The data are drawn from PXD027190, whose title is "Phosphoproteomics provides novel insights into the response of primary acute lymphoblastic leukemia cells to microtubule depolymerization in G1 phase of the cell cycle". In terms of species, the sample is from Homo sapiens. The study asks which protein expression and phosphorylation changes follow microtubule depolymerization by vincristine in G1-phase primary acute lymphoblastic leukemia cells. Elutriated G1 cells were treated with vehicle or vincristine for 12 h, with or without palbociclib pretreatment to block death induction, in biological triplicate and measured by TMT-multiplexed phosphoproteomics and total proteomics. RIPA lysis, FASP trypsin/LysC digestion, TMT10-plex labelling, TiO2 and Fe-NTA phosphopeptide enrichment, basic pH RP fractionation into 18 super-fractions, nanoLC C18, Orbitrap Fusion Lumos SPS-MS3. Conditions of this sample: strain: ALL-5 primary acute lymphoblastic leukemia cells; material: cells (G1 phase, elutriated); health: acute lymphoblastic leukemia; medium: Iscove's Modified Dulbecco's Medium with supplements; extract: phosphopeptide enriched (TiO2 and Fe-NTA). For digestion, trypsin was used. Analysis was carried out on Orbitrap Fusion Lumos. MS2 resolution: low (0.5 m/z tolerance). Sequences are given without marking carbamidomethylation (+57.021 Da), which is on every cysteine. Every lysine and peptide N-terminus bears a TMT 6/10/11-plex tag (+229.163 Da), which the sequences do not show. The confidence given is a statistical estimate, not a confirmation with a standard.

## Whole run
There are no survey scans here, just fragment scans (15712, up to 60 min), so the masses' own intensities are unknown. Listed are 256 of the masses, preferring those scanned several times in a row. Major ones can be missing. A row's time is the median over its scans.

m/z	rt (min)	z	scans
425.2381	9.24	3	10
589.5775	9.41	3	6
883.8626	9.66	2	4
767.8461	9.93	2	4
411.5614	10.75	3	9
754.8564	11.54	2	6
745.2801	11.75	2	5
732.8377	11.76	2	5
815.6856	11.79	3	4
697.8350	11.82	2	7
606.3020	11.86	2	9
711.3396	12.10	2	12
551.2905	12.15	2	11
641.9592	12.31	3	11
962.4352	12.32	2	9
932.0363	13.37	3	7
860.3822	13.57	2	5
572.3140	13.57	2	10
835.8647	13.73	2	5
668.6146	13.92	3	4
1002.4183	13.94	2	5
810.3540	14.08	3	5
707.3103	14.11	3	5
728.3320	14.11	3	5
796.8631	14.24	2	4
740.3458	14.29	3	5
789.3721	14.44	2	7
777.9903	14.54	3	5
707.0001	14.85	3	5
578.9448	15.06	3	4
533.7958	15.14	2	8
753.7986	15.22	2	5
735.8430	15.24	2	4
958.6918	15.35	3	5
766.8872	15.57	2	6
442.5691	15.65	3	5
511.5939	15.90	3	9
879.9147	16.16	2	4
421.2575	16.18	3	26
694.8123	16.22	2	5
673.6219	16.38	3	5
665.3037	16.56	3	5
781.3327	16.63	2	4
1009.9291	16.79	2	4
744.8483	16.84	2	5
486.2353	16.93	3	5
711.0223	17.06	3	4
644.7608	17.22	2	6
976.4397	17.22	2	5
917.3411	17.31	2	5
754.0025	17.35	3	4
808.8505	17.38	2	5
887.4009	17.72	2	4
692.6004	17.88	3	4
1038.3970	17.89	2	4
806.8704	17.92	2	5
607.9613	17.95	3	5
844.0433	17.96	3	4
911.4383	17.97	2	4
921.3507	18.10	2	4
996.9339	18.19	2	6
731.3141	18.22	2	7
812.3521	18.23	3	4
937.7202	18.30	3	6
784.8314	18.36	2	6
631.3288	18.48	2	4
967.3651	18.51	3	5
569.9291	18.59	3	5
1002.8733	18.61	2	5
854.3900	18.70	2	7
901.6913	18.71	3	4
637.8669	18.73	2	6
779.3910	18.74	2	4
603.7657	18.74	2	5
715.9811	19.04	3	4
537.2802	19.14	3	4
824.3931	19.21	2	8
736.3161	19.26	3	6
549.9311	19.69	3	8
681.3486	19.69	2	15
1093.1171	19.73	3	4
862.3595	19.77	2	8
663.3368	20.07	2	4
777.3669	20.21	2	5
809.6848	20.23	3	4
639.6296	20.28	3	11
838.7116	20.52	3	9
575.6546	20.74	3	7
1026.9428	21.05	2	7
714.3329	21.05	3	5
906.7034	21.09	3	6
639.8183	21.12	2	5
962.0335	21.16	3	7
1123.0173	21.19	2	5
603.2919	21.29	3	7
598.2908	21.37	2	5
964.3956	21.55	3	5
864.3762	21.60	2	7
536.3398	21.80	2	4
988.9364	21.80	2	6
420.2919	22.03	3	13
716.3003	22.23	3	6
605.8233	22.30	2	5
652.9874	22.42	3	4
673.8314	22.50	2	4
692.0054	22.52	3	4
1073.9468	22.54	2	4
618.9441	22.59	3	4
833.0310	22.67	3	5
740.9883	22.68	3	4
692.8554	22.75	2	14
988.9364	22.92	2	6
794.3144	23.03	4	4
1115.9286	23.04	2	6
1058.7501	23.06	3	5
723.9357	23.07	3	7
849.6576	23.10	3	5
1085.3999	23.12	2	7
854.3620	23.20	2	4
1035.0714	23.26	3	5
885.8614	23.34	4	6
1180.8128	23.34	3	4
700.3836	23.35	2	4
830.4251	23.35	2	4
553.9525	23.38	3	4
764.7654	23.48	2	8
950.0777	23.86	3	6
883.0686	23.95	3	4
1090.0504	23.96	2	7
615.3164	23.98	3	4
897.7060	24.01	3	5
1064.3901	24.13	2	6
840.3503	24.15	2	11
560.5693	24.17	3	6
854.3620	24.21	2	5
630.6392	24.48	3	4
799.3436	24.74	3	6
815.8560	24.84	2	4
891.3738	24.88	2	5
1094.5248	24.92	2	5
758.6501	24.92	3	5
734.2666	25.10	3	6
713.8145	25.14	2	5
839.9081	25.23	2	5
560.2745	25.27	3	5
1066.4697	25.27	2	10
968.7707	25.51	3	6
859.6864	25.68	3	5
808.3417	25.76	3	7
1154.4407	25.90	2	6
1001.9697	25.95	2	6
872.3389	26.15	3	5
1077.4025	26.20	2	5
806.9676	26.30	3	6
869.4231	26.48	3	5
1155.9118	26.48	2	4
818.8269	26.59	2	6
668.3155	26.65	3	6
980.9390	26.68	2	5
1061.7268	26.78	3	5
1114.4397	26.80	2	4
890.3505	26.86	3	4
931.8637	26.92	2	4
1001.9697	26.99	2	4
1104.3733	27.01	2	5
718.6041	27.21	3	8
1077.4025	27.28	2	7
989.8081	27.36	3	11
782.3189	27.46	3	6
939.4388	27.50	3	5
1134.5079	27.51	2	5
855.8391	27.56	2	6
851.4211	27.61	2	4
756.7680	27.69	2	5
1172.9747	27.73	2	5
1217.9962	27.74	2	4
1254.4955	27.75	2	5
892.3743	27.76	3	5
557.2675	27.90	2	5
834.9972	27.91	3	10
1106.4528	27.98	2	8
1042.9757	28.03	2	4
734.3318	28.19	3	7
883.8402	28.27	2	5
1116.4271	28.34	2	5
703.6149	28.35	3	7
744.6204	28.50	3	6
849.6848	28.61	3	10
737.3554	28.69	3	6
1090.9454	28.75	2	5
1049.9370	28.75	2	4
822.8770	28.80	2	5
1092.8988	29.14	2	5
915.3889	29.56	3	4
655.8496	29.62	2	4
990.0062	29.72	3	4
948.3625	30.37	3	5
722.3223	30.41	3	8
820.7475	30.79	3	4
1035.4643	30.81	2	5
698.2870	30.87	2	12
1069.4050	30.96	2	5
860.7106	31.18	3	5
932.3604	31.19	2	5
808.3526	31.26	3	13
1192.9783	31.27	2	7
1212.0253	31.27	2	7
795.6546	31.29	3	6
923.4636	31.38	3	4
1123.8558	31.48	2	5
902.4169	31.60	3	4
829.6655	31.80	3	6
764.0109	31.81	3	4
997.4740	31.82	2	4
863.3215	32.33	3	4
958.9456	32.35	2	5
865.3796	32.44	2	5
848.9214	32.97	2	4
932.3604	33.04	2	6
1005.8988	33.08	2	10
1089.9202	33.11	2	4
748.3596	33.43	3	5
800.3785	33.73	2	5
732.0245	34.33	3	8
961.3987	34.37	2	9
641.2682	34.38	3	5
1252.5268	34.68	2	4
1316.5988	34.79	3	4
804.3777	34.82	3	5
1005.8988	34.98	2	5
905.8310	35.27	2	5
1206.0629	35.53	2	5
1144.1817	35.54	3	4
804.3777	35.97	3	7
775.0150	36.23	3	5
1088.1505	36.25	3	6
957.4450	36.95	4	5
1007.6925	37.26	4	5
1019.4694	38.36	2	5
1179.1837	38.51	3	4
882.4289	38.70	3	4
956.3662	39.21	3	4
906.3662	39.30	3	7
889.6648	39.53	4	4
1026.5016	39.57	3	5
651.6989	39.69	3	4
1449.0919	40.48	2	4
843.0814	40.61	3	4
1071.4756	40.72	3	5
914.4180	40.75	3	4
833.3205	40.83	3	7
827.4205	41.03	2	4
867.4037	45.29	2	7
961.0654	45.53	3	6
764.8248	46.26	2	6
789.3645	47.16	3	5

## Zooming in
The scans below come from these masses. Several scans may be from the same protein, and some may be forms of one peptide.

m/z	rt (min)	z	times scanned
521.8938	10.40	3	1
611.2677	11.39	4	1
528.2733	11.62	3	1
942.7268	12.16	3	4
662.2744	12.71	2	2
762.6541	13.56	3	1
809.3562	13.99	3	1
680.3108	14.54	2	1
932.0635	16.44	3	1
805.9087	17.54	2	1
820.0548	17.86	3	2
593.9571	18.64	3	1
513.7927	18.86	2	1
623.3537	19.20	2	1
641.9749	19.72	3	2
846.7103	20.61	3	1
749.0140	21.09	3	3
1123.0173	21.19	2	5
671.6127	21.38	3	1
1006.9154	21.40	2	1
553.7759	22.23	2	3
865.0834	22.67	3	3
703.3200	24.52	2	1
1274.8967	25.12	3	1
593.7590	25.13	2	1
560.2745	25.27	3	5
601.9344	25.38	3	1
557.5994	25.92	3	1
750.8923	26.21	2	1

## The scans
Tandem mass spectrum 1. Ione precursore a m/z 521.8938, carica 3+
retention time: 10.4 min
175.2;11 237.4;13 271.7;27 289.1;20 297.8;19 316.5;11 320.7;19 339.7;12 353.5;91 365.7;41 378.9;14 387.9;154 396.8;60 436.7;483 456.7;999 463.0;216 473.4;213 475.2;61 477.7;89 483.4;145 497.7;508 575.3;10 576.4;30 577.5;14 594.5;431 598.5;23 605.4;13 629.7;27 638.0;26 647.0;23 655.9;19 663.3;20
Likeliest peptide: SRS[Phospho]YS[Phospho]PAHNR
Chance of being right: 65%
Alternatives: S[Phospho]RSYS[Phospho]PAHNR, probability 30%
Fragment matches under the best match:
ion	m/z
b5-98(2+)	436.7
y5	594.5
y7(2+)	463.0
b2	473.4
b4-98(2+)	353.5
b3-98(2+)	271.7
y6-98	663.3

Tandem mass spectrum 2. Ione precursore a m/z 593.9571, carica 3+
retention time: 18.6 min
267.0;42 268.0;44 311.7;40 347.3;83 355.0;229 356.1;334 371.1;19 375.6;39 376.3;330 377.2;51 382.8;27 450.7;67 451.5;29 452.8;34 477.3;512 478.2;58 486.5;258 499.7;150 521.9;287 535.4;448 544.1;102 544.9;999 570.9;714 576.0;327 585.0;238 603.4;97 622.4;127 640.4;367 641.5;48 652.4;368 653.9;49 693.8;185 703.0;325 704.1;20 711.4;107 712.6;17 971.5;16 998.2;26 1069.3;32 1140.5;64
Likeliest peptide: EESAAS[Phospho]GGAAYTK
Chance of being right: 55%
Alternatives: EES[Phospho]AASGGAAYTK, probability 45%
Fragment matches under the best match:
ion	m/z
b10(2+)	570.9
y2	477.3
b9(2+)	535.4
b11(2+)	652.4
y3	640.4
y1	376.3
b12(2+)	703.0
b10-98(2+)	521.9
b9-98(2+)	486.5
b12-18(2+)	693.8
b8(2+)	499.7
y3-18	622.4
y4	711.4
y10(2+) or b11-98(2+)	603.4
b8-98(2+)	450.7
b10	1140.5
y2 13C	478.2
y1 13C	377.2
b12-98(2+)	653.9
y3 13C	641.5
b9	1069.3
b9-98	971.5

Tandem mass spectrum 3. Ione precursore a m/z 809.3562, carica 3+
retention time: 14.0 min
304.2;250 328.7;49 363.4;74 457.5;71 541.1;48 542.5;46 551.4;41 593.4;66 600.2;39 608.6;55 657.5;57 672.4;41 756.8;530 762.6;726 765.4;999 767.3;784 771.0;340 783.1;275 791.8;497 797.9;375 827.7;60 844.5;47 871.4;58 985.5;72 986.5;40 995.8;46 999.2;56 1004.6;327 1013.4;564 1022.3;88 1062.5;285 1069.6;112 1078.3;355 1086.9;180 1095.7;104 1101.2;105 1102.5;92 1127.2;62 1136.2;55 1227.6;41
Likeliest peptide: RRNSTS[Phospho]STNQNMFCEER
Chance of being right: 35%
Alternatives: RRNS[Phospho]TSSTNQNMFCEER, probability 30%; RRNSTSS[Phospho]TNQNMFCEER, probability 15%; RRNSTSST[Phospho]NQNMFCEER, probability 10%
Fragment matches under the best match:
ion	m/z
b15-98(2+)	1013.4
y12(2+)	791.8
y12-18(2+)	783.1
y2	304.2
y7	985.5
b6-98(2+)	457.5
y4	593.4
y6	871.4
b9(2+)	657.5
b9-98(2+)	608.6
b3(2+)	328.7
b2	542.5
b8-98(2+)	551.4
y9	1227.6
b10-98(2+)	672.4
y7 13C	986.5

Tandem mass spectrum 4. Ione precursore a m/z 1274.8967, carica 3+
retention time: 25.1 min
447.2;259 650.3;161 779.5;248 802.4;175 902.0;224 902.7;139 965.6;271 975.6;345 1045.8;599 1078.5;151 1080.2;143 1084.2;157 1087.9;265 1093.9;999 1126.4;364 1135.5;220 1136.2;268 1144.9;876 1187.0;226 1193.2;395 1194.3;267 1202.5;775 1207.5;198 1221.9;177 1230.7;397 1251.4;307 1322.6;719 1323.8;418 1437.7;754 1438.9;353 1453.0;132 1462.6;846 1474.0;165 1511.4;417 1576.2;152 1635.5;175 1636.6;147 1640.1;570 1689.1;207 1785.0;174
Likeliest peptide: FSGEEGEIEDDES[Phospho]GTENREEKDNIQPTTE
Chance of being right: 75%
Alternatives: FSGEEGEIEDDESGT[Phospho]ENREEKDNIQPTTE, probability 10%
Fragment matches under the best match:
ion	m/z
b25-98(3+)	1093.9
y18-98(2+)	1144.9
b22-98(2+)	1462.6
b11	1437.7
b10	1322.6
y16(2+)	1045.8
b25-98(2+)	1640.1
b10 13C	1323.8
b22(2+)	1511.4
b25(3+)	1126.4
b11 13C	1438.9
y19(2+)	1251.4
b7	965.6
y4	447.2
b5	779.5
y13(2+)	902.0
b25(2+) or y12	1689.1
b9	1207.5
y7	802.4
y13-18	1785.0
y24-98(2+)	1474.0
b4	650.3
b8	1078.5
y17-98(2+)	1080.2

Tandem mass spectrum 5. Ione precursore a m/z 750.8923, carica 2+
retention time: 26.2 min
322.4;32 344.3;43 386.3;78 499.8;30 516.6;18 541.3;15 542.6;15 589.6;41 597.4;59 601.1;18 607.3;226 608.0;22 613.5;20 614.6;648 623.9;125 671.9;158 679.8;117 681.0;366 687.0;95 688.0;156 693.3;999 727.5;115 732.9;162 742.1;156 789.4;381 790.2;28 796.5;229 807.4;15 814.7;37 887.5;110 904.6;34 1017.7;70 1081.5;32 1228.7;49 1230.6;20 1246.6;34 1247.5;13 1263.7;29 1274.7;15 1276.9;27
Likeliest peptide: RIDIS[Phospho]PSTFR
Chance of being right: 75%
Alternatives: RIDISPS[Phospho]TFR, probability 15%; RIDISPST[Phospho]FR, probability 5%
Fragment matches under the best match:
ion	m/z
b3	614.6
y7-98	789.4
b5-98	796.5
y5	607.3
p-18(2+)	742.1
b4	727.5
y7	887.5
b1	386.3
y9-98	1017.7
b3-17	597.4
b9-98	1228.7
y8-98	904.6
y2	322.4
b8-98	1081.5
y7-98 13C	790.2

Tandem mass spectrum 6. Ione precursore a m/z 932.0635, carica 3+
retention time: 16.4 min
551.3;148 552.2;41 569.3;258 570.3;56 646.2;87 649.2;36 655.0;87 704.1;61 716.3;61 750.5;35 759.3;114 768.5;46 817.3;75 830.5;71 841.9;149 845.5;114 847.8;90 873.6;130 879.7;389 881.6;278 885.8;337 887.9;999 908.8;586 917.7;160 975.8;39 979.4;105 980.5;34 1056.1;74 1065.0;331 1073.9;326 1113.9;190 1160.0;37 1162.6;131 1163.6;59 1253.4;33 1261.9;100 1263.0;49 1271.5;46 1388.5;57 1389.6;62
Likeliest peptide: MGPSGGEGMEPERRDSQDGSS[Phospho]YR
Chance of being right: 30%
Alternatives: MGPSGGEGMEPERRDSQDGS[Phospho]SYR, probability 25%; MGPSGGEGMEPERRDS[Phospho]QDGSSYR, probability 20%; MGPSGGEGMEPERRDSQDGSSY[Phospho]R, probability 10%
Fragment matches under the best match:
ion	m/z
b15(2+)	908.8
b18(2+)	1073.9
y14(2+)	881.6
b14-18(2+)	841.9
y5-98	551.3
b10	1162.6
b7	845.5
y12-18(2+)	759.3
y8	979.4
b22-98(2+)	1261.9
y11-98(2+)	655.0
y11-17	1389.6
y11(2+)	704.1
b10 13C	1163.6
b12	1388.5
y5-98 13C	552.2
y16(2+)	975.8
y5	649.2
y8 13C	980.5

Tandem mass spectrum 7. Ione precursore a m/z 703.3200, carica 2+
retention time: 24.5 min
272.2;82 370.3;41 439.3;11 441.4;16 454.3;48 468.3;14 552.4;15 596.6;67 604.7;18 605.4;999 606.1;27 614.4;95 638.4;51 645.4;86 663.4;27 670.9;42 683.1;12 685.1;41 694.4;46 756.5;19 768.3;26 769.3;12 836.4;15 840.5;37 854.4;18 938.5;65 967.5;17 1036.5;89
Likeliest peptide: AS[Phospho]AVSELS[Phospho]PR
Chance of being right: 99%
Alternatives: none close
Fragment matches:
ion	m/z
b8-98	1036.5
y2	272.2
y8	938.5
b4	638.4
y4-98	454.3
p-18(2+)	694.4
b2-98	370.3
y8-98	840.5
y5-18	663.4
y6	768.3
b6-98	756.5
b6	854.4
b7	967.5
b3-98	441.4
b6-18	836.4
y4	552.4
b2	468.3
y3	439.3

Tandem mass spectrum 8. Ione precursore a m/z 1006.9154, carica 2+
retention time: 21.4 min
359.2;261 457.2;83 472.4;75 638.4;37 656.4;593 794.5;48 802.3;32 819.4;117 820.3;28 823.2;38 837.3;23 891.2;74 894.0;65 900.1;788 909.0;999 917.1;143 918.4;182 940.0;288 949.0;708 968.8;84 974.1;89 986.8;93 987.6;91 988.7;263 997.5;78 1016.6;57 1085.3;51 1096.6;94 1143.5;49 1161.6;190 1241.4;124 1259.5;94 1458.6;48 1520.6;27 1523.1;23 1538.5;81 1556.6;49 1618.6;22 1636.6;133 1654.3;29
Likeliest peptide: SAS[Phospho]SCDVSSS[Phospho]PSLPSR
Chance of being right: 50%
Alternatives: S[Phospho]ASSCDVSSS[Phospho]PSLPSR, probability 25%; SASS[Phospho]CDVSSS[Phospho]PSLPSR, probability 10%
Fragment matches under the best match:
ion	m/z
y6	656.4
y3	359.2
b7-98	918.4
b6	917.1
b13-18	1636.6
b6-98	819.4
y10	1096.6
b10-98	1259.5
b3-98	457.2
y9	997.5
y4	472.4
b7	1016.6
b8-18	1085.3
b13-98	1556.6
y13	1458.6
y7	823.2
y6-18	638.4
b5	802.3
b6-98 13C	820.3

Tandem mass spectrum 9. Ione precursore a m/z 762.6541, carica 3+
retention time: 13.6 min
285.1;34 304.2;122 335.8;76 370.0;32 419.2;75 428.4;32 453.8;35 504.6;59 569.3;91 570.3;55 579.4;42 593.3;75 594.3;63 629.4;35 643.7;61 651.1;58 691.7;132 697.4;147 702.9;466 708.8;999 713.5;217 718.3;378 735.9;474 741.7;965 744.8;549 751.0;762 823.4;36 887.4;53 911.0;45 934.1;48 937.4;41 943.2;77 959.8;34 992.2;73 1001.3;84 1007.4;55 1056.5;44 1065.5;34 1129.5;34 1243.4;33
Likeliest peptide: RNS[Phospho]TSSTNQNM[Oxidation]FCEER
Chance of being right: 75%
Alternatives: RNSTS[Phospho]STNQNM[Oxidation]FCEER, probability 10%; RNST[Phospho]SSTNQNM[Oxidation]FCEER, probability 10%
Fragment matches under the best match:
ion	m/z
y12-18(2+)	751.0
b10-18(2+) or b10-17(2+)	691.7
y2	304.2
b3-98	569.3
y7	1001.3
b14-98(2+)	943.2
b4-98(2+)	335.8
y4	593.3
b14(2+)	992.2
b9(2+)	643.7
b15-98(2+)	1007.4
y6	887.4
b15(2+)	1056.5
b8(2+)	579.4
y8	1129.5
b3-98(2+)	285.1
y9	1243.4
b5(2+)	428.4

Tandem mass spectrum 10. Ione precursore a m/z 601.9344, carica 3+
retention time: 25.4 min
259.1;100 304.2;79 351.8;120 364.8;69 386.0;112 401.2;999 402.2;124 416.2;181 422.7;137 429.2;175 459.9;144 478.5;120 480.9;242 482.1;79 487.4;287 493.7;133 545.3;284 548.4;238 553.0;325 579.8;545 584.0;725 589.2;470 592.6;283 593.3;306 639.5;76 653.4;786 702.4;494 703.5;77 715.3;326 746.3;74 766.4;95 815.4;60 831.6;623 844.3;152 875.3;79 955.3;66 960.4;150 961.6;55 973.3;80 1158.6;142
Likeliest peptide: TEELEEES[Phospho]FPER
Chance of being right: 99%
Alternatives: none close
Fragment matches:
ion	m/z
y3	401.2
b9-98(2+)	653.4
b5	831.6
b8-98(2+)	579.8
b4 or b9(2+)	702.4
b3	589.2
y5	715.3
y7(2+)	487.4
b7(2+)	545.3
b6(2+)	480.9
y4	548.4
b5(2+)	416.2
y6	844.3
b6	960.4
b8-98	1158.6
y6(2+)	422.7
y3 13C	402.2
b4(2+)	351.8
b11-98(2+)	766.4
y7	973.3
y7-98	875.3
y2	304.2
y6-98	746.3
y7-18	955.3
b11(2+)	815.4
b6 13C	961.6

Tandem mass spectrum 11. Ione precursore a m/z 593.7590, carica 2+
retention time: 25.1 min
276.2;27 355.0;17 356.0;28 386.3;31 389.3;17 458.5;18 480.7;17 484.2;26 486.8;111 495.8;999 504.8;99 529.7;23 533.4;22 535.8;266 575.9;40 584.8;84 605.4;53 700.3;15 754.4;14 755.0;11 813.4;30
Likeliest peptide: SS[Phospho]FS[Phospho]ITR
Chance of being right: 50%
Alternatives: S[Phospho]SFS[Phospho]ITR, probability 40%
Fragment matches under the best match:
ion	m/z
p-18(2+)	584.8
y5-98	605.4
b2-98	386.3
b5-98	813.4
y2	276.2
b2	484.2
b3-98	533.4
y3	389.3
b4-98	700.3

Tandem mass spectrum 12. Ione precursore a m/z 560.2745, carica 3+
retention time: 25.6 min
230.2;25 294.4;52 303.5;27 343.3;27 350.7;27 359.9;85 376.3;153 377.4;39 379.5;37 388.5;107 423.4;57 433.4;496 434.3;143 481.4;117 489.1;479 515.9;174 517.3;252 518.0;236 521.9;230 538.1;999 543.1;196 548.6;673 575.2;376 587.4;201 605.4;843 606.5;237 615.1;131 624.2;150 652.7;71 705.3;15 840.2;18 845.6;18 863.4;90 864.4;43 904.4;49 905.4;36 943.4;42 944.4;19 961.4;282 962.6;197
Likeliest peptide: GSFS[Phospho]DTGLGDGK
Chance of being right: 60%
Alternatives: GS[Phospho]FSDTGLGDGK, probability 40%
Fragment matches under the best match:
ion	m/z
b8(2+)	538.1
y4	605.4
y2	433.4
b8-98(2+)	489.1
b10-98(2+)	575.2
b7	961.4
b9-98(2+)	517.3
y4 13C	606.5
y4-18	587.4
b7 13C	962.6
y1	376.3
b10(2+)	624.2
y2 13C	434.3
b10-18(2+)	615.1
b7(2+)	481.4
y6(2+)	388.5
b7-98	863.4
y5(2+)	359.9
b6	904.4
b7-98 13C	864.4
b7-18	943.4
y1 13C	377.4
y6-18(2+)	379.5
b6 13C	905.4
b7-18 13C	944.4

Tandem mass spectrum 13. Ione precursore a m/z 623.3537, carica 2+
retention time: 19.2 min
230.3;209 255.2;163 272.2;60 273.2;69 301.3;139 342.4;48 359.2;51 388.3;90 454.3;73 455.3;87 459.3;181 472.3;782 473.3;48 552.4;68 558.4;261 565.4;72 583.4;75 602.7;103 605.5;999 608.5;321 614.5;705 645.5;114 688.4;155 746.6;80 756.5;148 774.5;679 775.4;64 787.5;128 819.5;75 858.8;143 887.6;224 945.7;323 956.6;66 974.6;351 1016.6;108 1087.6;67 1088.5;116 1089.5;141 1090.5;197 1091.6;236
Likeliest peptide: ASAVSELSPR
Chance of being right: 99%
Alternatives: none close
Fragment matches:
ion	m/z
y4	472.3
p-18(2+)	614.5
b6	774.5
b8	974.6
y9	945.7
b4	558.4
b7	887.6
b3	459.3
y2-17	255.2
y6	688.4
b6-18	756.5
b1	301.3
y7	787.5
b5	645.5
b2	388.3
y4-17	455.3
y5-18	583.4
y4-18	454.3
a1	273.2
b8-18	956.6
b6 13C	775.4
y2	272.2
y3	359.2

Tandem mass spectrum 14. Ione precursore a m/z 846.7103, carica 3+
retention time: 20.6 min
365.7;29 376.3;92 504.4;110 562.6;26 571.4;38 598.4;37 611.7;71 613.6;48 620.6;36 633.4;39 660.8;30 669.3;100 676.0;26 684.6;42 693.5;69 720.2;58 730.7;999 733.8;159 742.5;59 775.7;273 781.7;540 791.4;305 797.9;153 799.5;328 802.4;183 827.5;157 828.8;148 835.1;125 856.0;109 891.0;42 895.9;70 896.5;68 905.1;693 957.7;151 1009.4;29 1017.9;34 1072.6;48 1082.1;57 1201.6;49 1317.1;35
Likeliest peptide: GRTS[Phospho]S[Phospho]TNEDEDLNPEQK
Chance of being right: 45%
Alternatives: GRTS[Phospho]ST[Phospho]NEDEDLNPEQK, probability 15%; GRTSS[Phospho]T[Phospho]NEDEDLNPEQK, probability 15%; GRT[Phospho]SS[Phospho]TNEDEDLNPEQK, probability 15%
Fragment matches under the best match:
ion	m/z
y4	730.7
b13(2+)	905.1
b11(2+)	791.4
b10(2+)	733.8
y5-17	827.5
y6	957.7
y2	504.4
b13-98(2+)	856.0
b9(2+)	669.3
y1	376.3
b8(2+)	611.7
b13-18(2+)	895.9
b11-98(2+)	742.5
b16(2+)	1082.1
y8	1201.6
y7	1072.6
b4-98	613.6
y3	633.4
b9-98(2+)	620.6
b15(2+)	1017.9
y4(2+)	365.7
b8-98(2+)	562.6

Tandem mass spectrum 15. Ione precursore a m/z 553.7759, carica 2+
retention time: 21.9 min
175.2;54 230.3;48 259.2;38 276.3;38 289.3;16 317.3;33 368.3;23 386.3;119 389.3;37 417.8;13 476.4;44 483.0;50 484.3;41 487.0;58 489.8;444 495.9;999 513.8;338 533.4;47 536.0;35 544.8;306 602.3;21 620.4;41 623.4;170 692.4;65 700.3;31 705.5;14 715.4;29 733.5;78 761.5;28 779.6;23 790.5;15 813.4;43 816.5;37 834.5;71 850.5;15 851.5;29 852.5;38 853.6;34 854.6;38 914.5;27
Likeliest peptide: SS[Phospho]FSITR
Chance of being right: 98%
Alternatives: none close
Fragment matches:
ion	m/z
p-18(2+)	544.8
y5	623.4
b2-98	386.3
b5-98	733.5
b6-98	834.5
y6-98	692.4
y1	175.2
b3-98	533.4
y4	476.4
b5-18	813.4
b2	484.3
b4-98	620.4
y2-17	259.2
y2	276.3
y3	389.3
b1	317.3
b4-18	700.3
b6-18	914.5
a1	289.3

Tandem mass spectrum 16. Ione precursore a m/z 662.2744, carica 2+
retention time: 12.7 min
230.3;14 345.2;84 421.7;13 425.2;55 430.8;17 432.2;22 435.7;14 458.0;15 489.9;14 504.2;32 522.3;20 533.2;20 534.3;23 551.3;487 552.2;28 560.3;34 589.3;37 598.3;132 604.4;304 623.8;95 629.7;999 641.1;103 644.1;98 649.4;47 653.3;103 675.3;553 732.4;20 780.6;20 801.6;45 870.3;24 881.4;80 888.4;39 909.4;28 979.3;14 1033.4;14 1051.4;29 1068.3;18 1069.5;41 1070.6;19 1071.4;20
Likeliest peptide: DSQDGS[Phospho]SYR
Chance of being right: 95%
Alternatives: none close
Fragment matches:
ion	m/z
b4	675.3
y5-98	551.3
p-18(2+)	653.3
b1	345.2
y8-98 or b6-18	881.4
y3	425.2
y5	649.4
b7-98	888.4
b3	560.3
b8-98	1051.4
y5-98 13C	552.2
b2	432.2
b5	732.4

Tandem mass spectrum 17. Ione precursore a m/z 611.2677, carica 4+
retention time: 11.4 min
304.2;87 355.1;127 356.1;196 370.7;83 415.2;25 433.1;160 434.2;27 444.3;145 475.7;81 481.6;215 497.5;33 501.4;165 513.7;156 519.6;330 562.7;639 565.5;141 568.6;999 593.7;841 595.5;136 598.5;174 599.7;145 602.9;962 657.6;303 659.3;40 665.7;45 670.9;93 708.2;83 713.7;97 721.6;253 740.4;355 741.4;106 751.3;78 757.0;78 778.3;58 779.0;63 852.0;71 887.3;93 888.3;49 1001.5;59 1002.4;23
Likeliest peptide: RRNSTSS[Phospho]TNQNM[Oxidation]FCEER
Chance of being right: 40%
Alternatives: RRNSTS[Phospho]STNQNM[Oxidation]FCEER, probability 25%; RRNSTSST[Phospho]NQNM[Oxidation]FCEER, probability 15%; RRNS[Phospho]TSSTNQNM[Oxidation]FCEER, probability 10%
Fragment matches under the best match:
ion	m/z
b12(3+)	568.6
y5	740.4
b11(3+)	519.6
b9(2+)	657.6
b10(2+)	721.6
y3	433.1
y6(2+)	444.3
y8(2+)	565.5
y5 13C	741.4
b15(3+)	713.7
b14(3+)	670.9
y6	887.3
y2	304.2
y5(2+)	370.7
b12(2+)	852.0
y7	1001.5
b11(2+)	778.3
y6 13C	888.3
y3 13C	434.2
y3-18	415.2
y7 13C	1002.4

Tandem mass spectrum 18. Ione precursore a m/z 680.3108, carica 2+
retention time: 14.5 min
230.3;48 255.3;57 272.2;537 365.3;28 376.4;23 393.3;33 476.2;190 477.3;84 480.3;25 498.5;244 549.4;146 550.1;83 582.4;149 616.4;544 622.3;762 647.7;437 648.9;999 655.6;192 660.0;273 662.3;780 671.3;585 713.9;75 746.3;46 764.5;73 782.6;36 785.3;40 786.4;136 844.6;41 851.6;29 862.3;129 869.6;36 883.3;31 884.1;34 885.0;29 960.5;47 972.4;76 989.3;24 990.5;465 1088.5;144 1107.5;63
Likeliest peptide: YSS[Phospho]SQPEPR
Chance of being right: 70%
Alternatives: YSSS[Phospho]QPEPR, probability 25%
Fragment matches under the best match:
ion	m/z
p-18(2+)	671.3
y2	272.2
b7-98	990.5
b3-98	549.4
b7	1088.5
b5	862.3
b5-98	764.5
y2-17	255.3
y8-98	869.6
b1	393.3
a1	365.3

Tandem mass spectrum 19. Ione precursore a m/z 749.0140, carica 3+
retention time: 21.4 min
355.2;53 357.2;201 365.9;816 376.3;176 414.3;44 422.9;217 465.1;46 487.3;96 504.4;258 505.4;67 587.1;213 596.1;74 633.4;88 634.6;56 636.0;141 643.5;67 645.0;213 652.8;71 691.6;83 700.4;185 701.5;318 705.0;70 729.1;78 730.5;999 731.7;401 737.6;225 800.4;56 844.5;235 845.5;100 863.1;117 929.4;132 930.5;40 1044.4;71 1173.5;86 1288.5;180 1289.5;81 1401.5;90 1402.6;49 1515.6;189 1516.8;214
Likeliest peptide: TSST[Phospho]NEDEDLNPEQK
Chance of being right: 30%
Alternatives: TSS[Phospho]TNEDEDLNPEQK, probability 30%; TS[Phospho]STNEDEDLNPEQK, probability 30%; T[Phospho]SSTNEDEDLNPEQK, probability 5%
Fragment matches under the best match:
ion	m/z
y4	730.5
y4(2+)	365.9
y4 13C	731.7
b10(2+)	701.5
y2	504.4
y5	844.5
y5(2+)	422.9
b9(2+)	645.0
b8(2+)	587.1
b11	1515.6
b9	1288.5
y1	376.3
b9-18(2+)	636.0
b6	929.4
y5 13C	845.5
y2-17 or b3-18	487.3
b10	1401.5
y3	633.4
b8	1173.5
b9 13C	1289.5
b9-98(2+)	596.1
b7	1044.4
b5	800.4
b10 13C	1402.6
b6(2+)	465.1
b6 13C	930.5

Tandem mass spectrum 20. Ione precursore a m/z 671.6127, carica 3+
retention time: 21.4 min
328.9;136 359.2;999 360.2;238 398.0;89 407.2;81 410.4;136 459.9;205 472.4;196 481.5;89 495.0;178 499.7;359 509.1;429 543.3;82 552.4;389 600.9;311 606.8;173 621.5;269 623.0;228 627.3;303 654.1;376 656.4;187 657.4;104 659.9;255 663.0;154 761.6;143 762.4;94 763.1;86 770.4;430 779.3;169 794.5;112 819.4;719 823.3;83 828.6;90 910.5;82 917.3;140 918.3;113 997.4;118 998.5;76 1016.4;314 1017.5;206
Likeliest peptide: S[Phospho]ASSCDVSSS[Phospho]PSLPSR
Chance of being right: 50%
Alternatives: SAS[Phospho]SCDVSSS[Phospho]PSLPSR, probability 15%; SASS[Phospho]CDVSSS[Phospho]PSLPSR, probability 15%; other, probability 20%
Fragment matches under the best match:
ion	m/z
y3	359.2
b6-98	819.4
b8(2+)	552.4
y9(2+)	499.7
b7	1016.4
y3 13C	360.2
b7 13C	1017.5
y4	472.4
y6	656.4
b6	917.3
y6(2+)	328.9
y9	997.4
y6 13C	657.4
y7	823.3
y8	910.5
b8-18(2+)	543.3

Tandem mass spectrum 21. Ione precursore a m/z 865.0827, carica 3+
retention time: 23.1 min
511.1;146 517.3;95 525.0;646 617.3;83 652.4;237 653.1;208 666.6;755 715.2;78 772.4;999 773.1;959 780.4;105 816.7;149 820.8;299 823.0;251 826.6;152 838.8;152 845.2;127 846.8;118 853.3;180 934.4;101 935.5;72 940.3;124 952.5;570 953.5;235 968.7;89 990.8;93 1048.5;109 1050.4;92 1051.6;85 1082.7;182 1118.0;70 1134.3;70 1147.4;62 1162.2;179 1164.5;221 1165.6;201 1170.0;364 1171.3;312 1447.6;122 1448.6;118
Likeliest peptide: ASESSKPWPDATYGTGS[Phospho]ASR
Chance of being right: 45%
Alternatives: ASESSKPWPDATYGTGSAS[Phospho]R, probability 40%; ASESSKPWPDATYGT[Phospho]GSASR, probability 10%
Fragment matches under the best match:
ion	m/z
b10(2+)	772.4
b8(2+)	666.6
b6(2+)	525.0
y12-98	1164.5
y12-98 13C	1165.6
b13(2+)	940.3
y14-98	1447.6
b6	1048.5
y8-98	780.4
b3	517.3
y10	1050.4
b14(2+)	968.7
y7-98	617.3
y7	715.2
b18-98(2+)	1118.0

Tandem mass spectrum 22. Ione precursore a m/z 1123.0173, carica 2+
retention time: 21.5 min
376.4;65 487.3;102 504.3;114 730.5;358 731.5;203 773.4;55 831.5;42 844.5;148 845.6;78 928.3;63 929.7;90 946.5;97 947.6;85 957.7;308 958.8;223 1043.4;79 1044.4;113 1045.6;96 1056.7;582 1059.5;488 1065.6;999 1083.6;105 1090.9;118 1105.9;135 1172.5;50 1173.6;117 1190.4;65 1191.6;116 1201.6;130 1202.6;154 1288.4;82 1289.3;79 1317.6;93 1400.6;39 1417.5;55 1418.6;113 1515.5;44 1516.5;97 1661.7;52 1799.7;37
Likeliest peptide: TSS[Phospho]TNEDEDLNPEQK
Chance of being right: 40%
Alternatives: TS[Phospho]STNEDEDLNPEQK, probability 40%; TSST[Phospho]NEDEDLNPEQK, probability 10%; T[Phospho]SSTNEDEDLNPEQK, probability 5%
Fragment matches under the best match:
ion	m/z
y4	730.5
y6	957.7
y6 13C	958.8
y4 13C	731.5
y5	844.5
y8	1201.6
b8	1173.6
y2	504.3
b7	1044.4
b3-98 or y2-17	487.3
b7-98	946.5
b9	1288.4
b9 13C	1289.3
y5 13C	845.6
y1	376.4
b9-98	1190.4
b11-98	1417.5
b11	1515.5
b6-98	831.5

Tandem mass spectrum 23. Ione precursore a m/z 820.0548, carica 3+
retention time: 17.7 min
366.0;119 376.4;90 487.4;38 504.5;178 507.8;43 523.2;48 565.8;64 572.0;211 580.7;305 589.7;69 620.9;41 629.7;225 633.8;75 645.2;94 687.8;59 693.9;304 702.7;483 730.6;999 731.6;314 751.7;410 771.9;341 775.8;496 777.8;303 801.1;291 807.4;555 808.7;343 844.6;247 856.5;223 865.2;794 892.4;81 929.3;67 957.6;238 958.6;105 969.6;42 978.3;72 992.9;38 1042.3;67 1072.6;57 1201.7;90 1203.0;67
Likeliest peptide: GRTSS[Phospho]TNEDEDLNPEQK
Chance of being right: 40%
Alternatives: GRTS[Phospho]STNEDEDLNPEQK, probability 35%; GRTSST[Phospho]NEDEDLNPEQK, probability 15%; GRT[Phospho]SSTNEDEDLNPEQK, probability 10%
Fragment matches under the best match:
ion	m/z
y4	730.6
b13(2+)	865.2
b11-98(2+)	702.7
b11(2+)	751.7
y4 13C	731.6
b9-98(2+)	580.7
b10(2+)	693.9
y5	844.6
y6	957.6
b9(2+)	629.7
b8(2+)	572.0
y2	504.5
y4(2+)	366.0
y6 13C	958.6
b10-98(2+)	645.2
y8	1201.7
y1	376.4
b15(2+)	978.3
b15-98(2+)	929.3
b16(2+)	1042.3
y7	1072.6
b8-98(2+)	523.2
y2-17	487.4

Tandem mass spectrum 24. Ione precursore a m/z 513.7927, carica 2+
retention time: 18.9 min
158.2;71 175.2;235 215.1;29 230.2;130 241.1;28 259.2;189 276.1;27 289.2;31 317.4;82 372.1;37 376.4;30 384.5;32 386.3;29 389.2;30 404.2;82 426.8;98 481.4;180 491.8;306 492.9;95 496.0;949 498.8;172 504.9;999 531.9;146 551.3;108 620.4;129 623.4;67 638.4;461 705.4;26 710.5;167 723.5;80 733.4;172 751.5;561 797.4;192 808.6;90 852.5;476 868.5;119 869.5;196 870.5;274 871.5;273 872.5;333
Against scan 15, this peptide measures about 79.97 Da lighter. The peaks in common include scan 15's b1, y1, y2, y3 and y5. Moved by the same mass: scan 15's b2 to 404.2.
Likeliest peptide: SSFSITR
Chance of being right: 99%
Alternatives: none close
Fragment matches:
ion	m/z
p-18(2+)	504.9
b5	751.5
b6	852.5
b4	638.4
y1	175.2
y2-17	259.2
b5-18	733.4
y6	710.5
b4-18	620.4
b3	551.3
b1	317.4
b2	404.2
a5	723.5
y1-17	158.2
y5	623.4
y3-17	372.1
a1	289.2
a2	376.4
y3	389.2
b2-18	386.3
y2	276.1

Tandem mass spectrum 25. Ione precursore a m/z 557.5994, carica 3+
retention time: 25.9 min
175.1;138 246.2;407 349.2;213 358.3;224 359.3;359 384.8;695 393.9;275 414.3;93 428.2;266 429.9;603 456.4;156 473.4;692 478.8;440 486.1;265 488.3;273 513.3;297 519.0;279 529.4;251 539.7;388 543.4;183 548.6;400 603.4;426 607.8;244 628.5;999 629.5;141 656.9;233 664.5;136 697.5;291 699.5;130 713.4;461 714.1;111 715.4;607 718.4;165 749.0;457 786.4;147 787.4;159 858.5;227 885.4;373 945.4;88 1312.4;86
Likeliest peptide: ALDVSAS[Phospho]DDEIAR
Chance of being right: 99%
Alternatives: none close
Fragment matches:
ion	m/z
b4	628.5
b6-18(2+)	384.8
y9-98(2+)	473.4
b5	715.4
y8-98(2+)	429.9
b11(2+)	713.4
b12(2+)	749.0
y8(2+)	478.8
y5	603.4
y2	246.2
y7	885.4
y3	359.3
y9-18(2+)	513.3
b5-18	697.5
b6(2+)	393.9
y4	488.3
b7-98(2+)	428.2
b8-98(2+)	486.1
b3	529.4
b10-98(2+)	607.8
b10(2+)	656.9
y8-98	858.5
b5(2+)	358.3
b9-98(2+)	543.4
y6	718.4
y7-98	787.4
b6	786.4
y1	175.1
b11-98(2+)	664.5
b2	414.3
y9-98	945.4
b10	1312.4

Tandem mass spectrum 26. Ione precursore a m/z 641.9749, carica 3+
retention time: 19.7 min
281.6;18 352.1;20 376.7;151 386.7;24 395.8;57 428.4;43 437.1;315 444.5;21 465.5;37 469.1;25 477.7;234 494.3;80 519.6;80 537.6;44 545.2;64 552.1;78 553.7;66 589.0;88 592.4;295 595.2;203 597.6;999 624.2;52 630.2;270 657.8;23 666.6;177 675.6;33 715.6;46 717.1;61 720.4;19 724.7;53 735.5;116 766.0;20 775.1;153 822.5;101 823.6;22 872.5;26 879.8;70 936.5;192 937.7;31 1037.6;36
Likeliest peptide: EQTFSGGTS[Phospho]QDTK
Chance of being right: 95%
Alternatives: none close
Fragment matches:
ion	m/z
y3	592.4
y2	477.7
y9(2+)	595.2
b7	936.5
b12(2+)	775.1
y1	376.7
b4	735.5
b5	822.5
b8(2+)	519.6
y8(2+)	552.1
b11(2+)	724.7
b11-18(2+)	715.6
b8	1037.6
b11-98(2+)	675.6
b7 13C	937.7
b7(2+)	469.1
b5 13C	823.6
y5(2+)	444.5
y4	720.4

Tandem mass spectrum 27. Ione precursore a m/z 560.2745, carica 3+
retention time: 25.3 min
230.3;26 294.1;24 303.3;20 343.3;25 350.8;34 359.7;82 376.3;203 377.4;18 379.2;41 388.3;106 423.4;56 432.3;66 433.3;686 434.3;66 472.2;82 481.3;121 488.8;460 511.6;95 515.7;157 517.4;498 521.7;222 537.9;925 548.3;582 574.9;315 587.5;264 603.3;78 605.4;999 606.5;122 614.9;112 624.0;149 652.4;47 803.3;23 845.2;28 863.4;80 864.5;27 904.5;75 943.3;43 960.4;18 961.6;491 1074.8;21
Likeliest peptide: GSFS[Phospho]DTGLGDGK
Chance of being right: 70%
Alternatives: GS[Phospho]FSDTGLGDGK, probability 25%
Fragment matches under the best match:
ion	m/z
y4	605.4
b8(2+)	537.9
y2	433.3
y3	548.3
b9-98(2+)	517.4
b7	961.6
b8-98(2+)	488.8
b10-98(2+)	574.9
y1	376.3
b10(2+)	624.0
y4 13C	606.5
b7(2+)	481.3
b10-18(2+)	614.9
y6(2+)	388.3
b7-18(2+)	472.2
y5(2+)	359.7
b7-98	863.4
b11-98(2+)	603.3
b6	904.5
b7-98(2+)	432.3
y2 13C	434.3
b11(2+)	652.4
y6-18(2+)	379.2
b7-98 13C	864.5
b5	803.3
y4(2+)	303.3
y1 13C	377.4

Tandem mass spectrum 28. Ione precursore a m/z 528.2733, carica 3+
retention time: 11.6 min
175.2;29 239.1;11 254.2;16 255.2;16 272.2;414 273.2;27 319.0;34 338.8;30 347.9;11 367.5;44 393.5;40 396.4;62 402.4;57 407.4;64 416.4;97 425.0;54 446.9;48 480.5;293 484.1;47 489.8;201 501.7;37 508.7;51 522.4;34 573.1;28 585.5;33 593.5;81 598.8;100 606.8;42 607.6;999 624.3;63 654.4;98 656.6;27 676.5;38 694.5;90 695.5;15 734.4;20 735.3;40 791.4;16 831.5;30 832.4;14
Likeliest peptide: HLLTHQGQS[Phospho]PR
Chance of being right: 99%
Alternatives: none close
Fragment matches:
ion	m/z
b9-98(2+)	607.6
y2	272.2
b2 or b6(2+)	480.5
y6-98	654.4
b5(2+)	416.4
b4	694.5
b3	593.5
b5-18(2+)	407.4
y5	624.3
y7-98(2+)	396.4
y8-98(2+)	446.9
y6-17	735.3
b4-18	676.5
b5	831.5
y1	175.2
b8(2+)	573.1
y7-98	791.4
b4 13C	695.5
b5 13C	832.4

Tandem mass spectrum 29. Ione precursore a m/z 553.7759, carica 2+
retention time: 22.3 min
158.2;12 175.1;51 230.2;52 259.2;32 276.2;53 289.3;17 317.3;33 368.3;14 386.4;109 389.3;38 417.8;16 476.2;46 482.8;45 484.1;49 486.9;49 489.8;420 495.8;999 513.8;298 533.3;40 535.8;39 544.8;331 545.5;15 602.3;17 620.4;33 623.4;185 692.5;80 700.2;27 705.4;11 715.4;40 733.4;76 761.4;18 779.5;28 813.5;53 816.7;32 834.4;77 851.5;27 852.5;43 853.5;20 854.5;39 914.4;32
Same precursor as scan 15 and at about the same time. Shared peaks include that scan's b1, b2, y1, y2, y3, y4 and y5.
Likeliest peptide: SS[Phospho]FSITR
Chance of being right: 95%
Alternatives: none close
Fragment matches:
ion	m/z
p-18(2+)	544.8
y5	623.4
b2-98	386.4
y6-98	692.5
b6-98	834.4
b5-98	733.4
b5-18	813.5
y2	276.2
y1	175.1
b2	484.1
y4	476.2
b3-98	533.3
y3	389.3
b4-98	620.4
b1	317.3
y2-17	259.2
b6-18	914.4
b4-18	700.2
a1	289.3

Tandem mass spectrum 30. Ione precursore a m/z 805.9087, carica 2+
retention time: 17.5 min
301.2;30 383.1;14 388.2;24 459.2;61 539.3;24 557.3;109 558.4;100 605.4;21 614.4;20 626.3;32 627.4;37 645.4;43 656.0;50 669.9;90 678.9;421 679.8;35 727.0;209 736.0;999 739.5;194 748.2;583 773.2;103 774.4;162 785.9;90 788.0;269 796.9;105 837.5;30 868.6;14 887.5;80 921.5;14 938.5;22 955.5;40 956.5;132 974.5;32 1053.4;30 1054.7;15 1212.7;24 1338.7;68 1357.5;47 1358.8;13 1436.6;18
Compared with scan 13, this peptide measures about 365.11 Da heavier. Recurring here: scan 13's b1, b2, b3, b4, b5, b6 and b7. Shifted by that mass: scan 13's y4 to 837.5 (y6 here), y6 to 1053.4 (y8 here).
Likeliest peptide: ASAVSELS[Phospho]PRER
Chance of being right: 99%
Alternatives: none close
Fragment matches:
ion	m/z
y6-98	739.5
b6	774.4
b8-98	956.5
y4	557.3
p-18(2+)	796.9
b4	558.4
b11-98(2+)	669.9
b7	887.5
b11-98	1338.7
b3	459.2
y11(2+)	656.0
b5	645.4
y8-98	955.5
b5-18	627.4
y5-98	626.3
b1	301.2
y8	1053.4
y6	837.5
y4-18	539.3
b2	388.2
y11-98	1212.7
b10-98(2+)	605.4
b11	1436.6
y9-98	1054.7
y7-98	868.6

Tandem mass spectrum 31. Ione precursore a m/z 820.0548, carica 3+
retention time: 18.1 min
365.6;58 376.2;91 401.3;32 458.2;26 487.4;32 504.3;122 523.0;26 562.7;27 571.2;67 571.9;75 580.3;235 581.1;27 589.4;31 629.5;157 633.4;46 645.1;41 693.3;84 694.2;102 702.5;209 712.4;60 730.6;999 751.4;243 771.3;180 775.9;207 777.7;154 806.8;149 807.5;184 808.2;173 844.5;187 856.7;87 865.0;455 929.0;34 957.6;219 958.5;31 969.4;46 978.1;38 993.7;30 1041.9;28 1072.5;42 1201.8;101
Likeliest peptide: GRTSS[Phospho]TNEDEDLNPEQK
Chance of being right: 35%
Alternatives: GRTS[Phospho]STNEDEDLNPEQK, probability 35%; GRTSST[Phospho]NEDEDLNPEQK, probability 15%; GRT[Phospho]SSTNEDEDLNPEQK, probability 10%
Fragment matches under the best match:
ion	m/z
y4	730.6
b13(2+)	865.0
b11(2+)	751.4
b9-98(2+)	580.3
y6	957.6
b11-98(2+)	702.5
y5	844.5
b12(2+)	808.2
b9(2+)	629.5
y2	504.3
b10(2+)	694.2
y1	376.2
b8(2+)	571.9
y4-18	712.4
y3	633.4
y7	1072.5
b10-98(2+)	645.1
b15(2+)	978.1
b15-98(2+)	929.0
b6-98(2+)	401.3
y2-17	487.4
y6 13C	958.5
b16(2+)	1041.9
b8-18(2+)	562.7
b7-98(2+)	458.2
b8-98(2+)	523.0

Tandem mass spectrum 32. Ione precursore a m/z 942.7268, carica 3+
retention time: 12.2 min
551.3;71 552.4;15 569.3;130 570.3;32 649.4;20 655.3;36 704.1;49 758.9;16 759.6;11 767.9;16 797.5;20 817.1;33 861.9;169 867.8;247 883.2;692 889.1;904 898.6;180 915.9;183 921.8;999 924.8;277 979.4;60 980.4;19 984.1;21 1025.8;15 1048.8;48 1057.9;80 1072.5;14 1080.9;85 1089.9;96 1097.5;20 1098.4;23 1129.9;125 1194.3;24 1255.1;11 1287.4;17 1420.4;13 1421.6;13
Likeliest peptide: M[Oxidation]GPSGGEGM[Oxidation]EPERRDSQDGSS[Phospho]YR
Chance of being right: 30%
Alternatives: M[Oxidation]GPSGGEGM[Oxidation]EPERRDSQDGS[Phospho]SYR, probability 30%; M[Oxidation]GPSGGEGM[Oxidation]EPERRDS[Phospho]QDGSSYR, probability 20%; M[Oxidation]GPSGGEGM[Oxidation]EPERRDSQDGSSY[Phospho]R, probability 5%
Fragment matches under the best match:
ion	m/z
b15(2+)	924.8
b18(2+)	1089.9
b18-18(2+) or b18-17(2+)	1080.9
y5-98	551.3
y8	979.4
y11(2+)	704.1
y11-98(2+)	655.3
y13(2+)	817.1
b10	1194.3
y8 13C	980.4
y5-98 13C	552.4

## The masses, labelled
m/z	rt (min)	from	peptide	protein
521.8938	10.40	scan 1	SRS[Phospho]YS[Phospho]PAHNR (site uncertain)	THRAP3
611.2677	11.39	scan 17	RRNSTSS[Phospho]TNQNM[Oxidation]FCEER (site uncertain)	DEPDC5
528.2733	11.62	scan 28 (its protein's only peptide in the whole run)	HLLTHQGQS[Phospho]PR	ZNF641 (rests on one peptide)
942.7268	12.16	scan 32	M[Oxidation]GPSGGEGM[Oxidation]EPERRDSQDGSS[Phospho]YR (site uncertain)	LASP1
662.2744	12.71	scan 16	DSQDGS[Phospho]SYR	LASP1
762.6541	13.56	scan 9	RNS[Phospho]TSSTNQNM[Oxidation]FCEER (site uncertain)	DEPDC5
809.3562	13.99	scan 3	RRNSTS[Phospho]STNQNMFCEER (site uncertain)	DEPDC5
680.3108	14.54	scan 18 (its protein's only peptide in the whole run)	YSS[Phospho]SQPEPR (site uncertain)	CHEK1 (rests on one peptide)
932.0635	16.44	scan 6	MGPSGGEGMEPERRDSQDGSS[Phospho]YR (site uncertain)	LASP1
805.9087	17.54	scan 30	ASAVSELS[Phospho]PRER	THRAP3
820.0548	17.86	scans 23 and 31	GRTSS[Phospho]TNEDEDLNPEQK (site uncertain)	TCF12
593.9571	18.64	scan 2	EESAAS[Phospho]GGAAYTK (site uncertain)	THRAP3
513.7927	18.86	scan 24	SSFSITR	THRAP3
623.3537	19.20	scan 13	ASAVSELSPR	THRAP3
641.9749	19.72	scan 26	EQTFSGGTS[Phospho]QDTK	THRAP3
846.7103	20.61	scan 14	GRTS[Phospho]S[Phospho]TNEDEDLNPEQK (site uncertain)	TCF12
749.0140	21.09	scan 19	TSST[Phospho]NEDEDLNPEQK (site uncertain)	TCF12
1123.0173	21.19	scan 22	TSS[Phospho]TNEDEDLNPEQK (site uncertain)	TCF12
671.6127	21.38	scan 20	S[Phospho]ASSCDVSSS[Phospho]PSLPSR (site uncertain)	DEPDC5
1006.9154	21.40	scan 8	SAS[Phospho]SCDVSSS[Phospho]PSLPSR (site uncertain)	DEPDC5
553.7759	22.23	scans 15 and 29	SS[Phospho]FSITR	THRAP3
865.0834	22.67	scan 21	ASESSKPWPDATYGTGS[Phospho]ASR (site uncertain)	THRAP3
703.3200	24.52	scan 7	AS[Phospho]AVSELS[Phospho]PR	THRAP3
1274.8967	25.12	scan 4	FSGEEGEIEDDES[Phospho]GTENREEKDNIQPTTE (site uncertain)	THRAP3
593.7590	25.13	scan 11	SS[Phospho]FS[Phospho]ITR (site uncertain)	THRAP3
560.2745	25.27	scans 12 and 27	GSFS[Phospho]DTGLGDGK (site uncertain)	THRAP3
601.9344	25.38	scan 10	TEELEEES[Phospho]FPER	THRAP3
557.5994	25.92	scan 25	ALDVSAS[Phospho]DDEIAR	APEH
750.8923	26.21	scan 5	RIDIS[Phospho]PSTFR (site uncertain)	THRAP3

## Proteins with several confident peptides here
- Scans 1, 2, 4, 5, 7, 10, 11, 12, 13, 15, 21, 24, 26, 27, 29 and 30: 11 peptides of Thyroid hormone receptor-associated protein 3 (THRAP3, Q9Y2W1). These scans cover residues 51-60, 203-247, 334-346, 376-387, 487-498, 559-565, 678-687 and 927-955 of its 955 residues.
- Scans 3, 8, 9, 17 and 20: 3 peptides of GATOR1 complex protein DEPDC5 (DEPDC5, O75140). These scans cover residues 494-509 and 1527-1543 of its 1603 residues.
- Scans 6, 16 and 32: 2 peptides of LIM and SH3 domain protein 1 (LASP1, Q14847). These scans cover residues 131-153 of its 261 residues.
- Scans 14, 19, 22, 23 and 31: 2 peptides of Transcription factor 12 (TCF12, Q99081). These scans cover residues 555-571 of its 682 residues.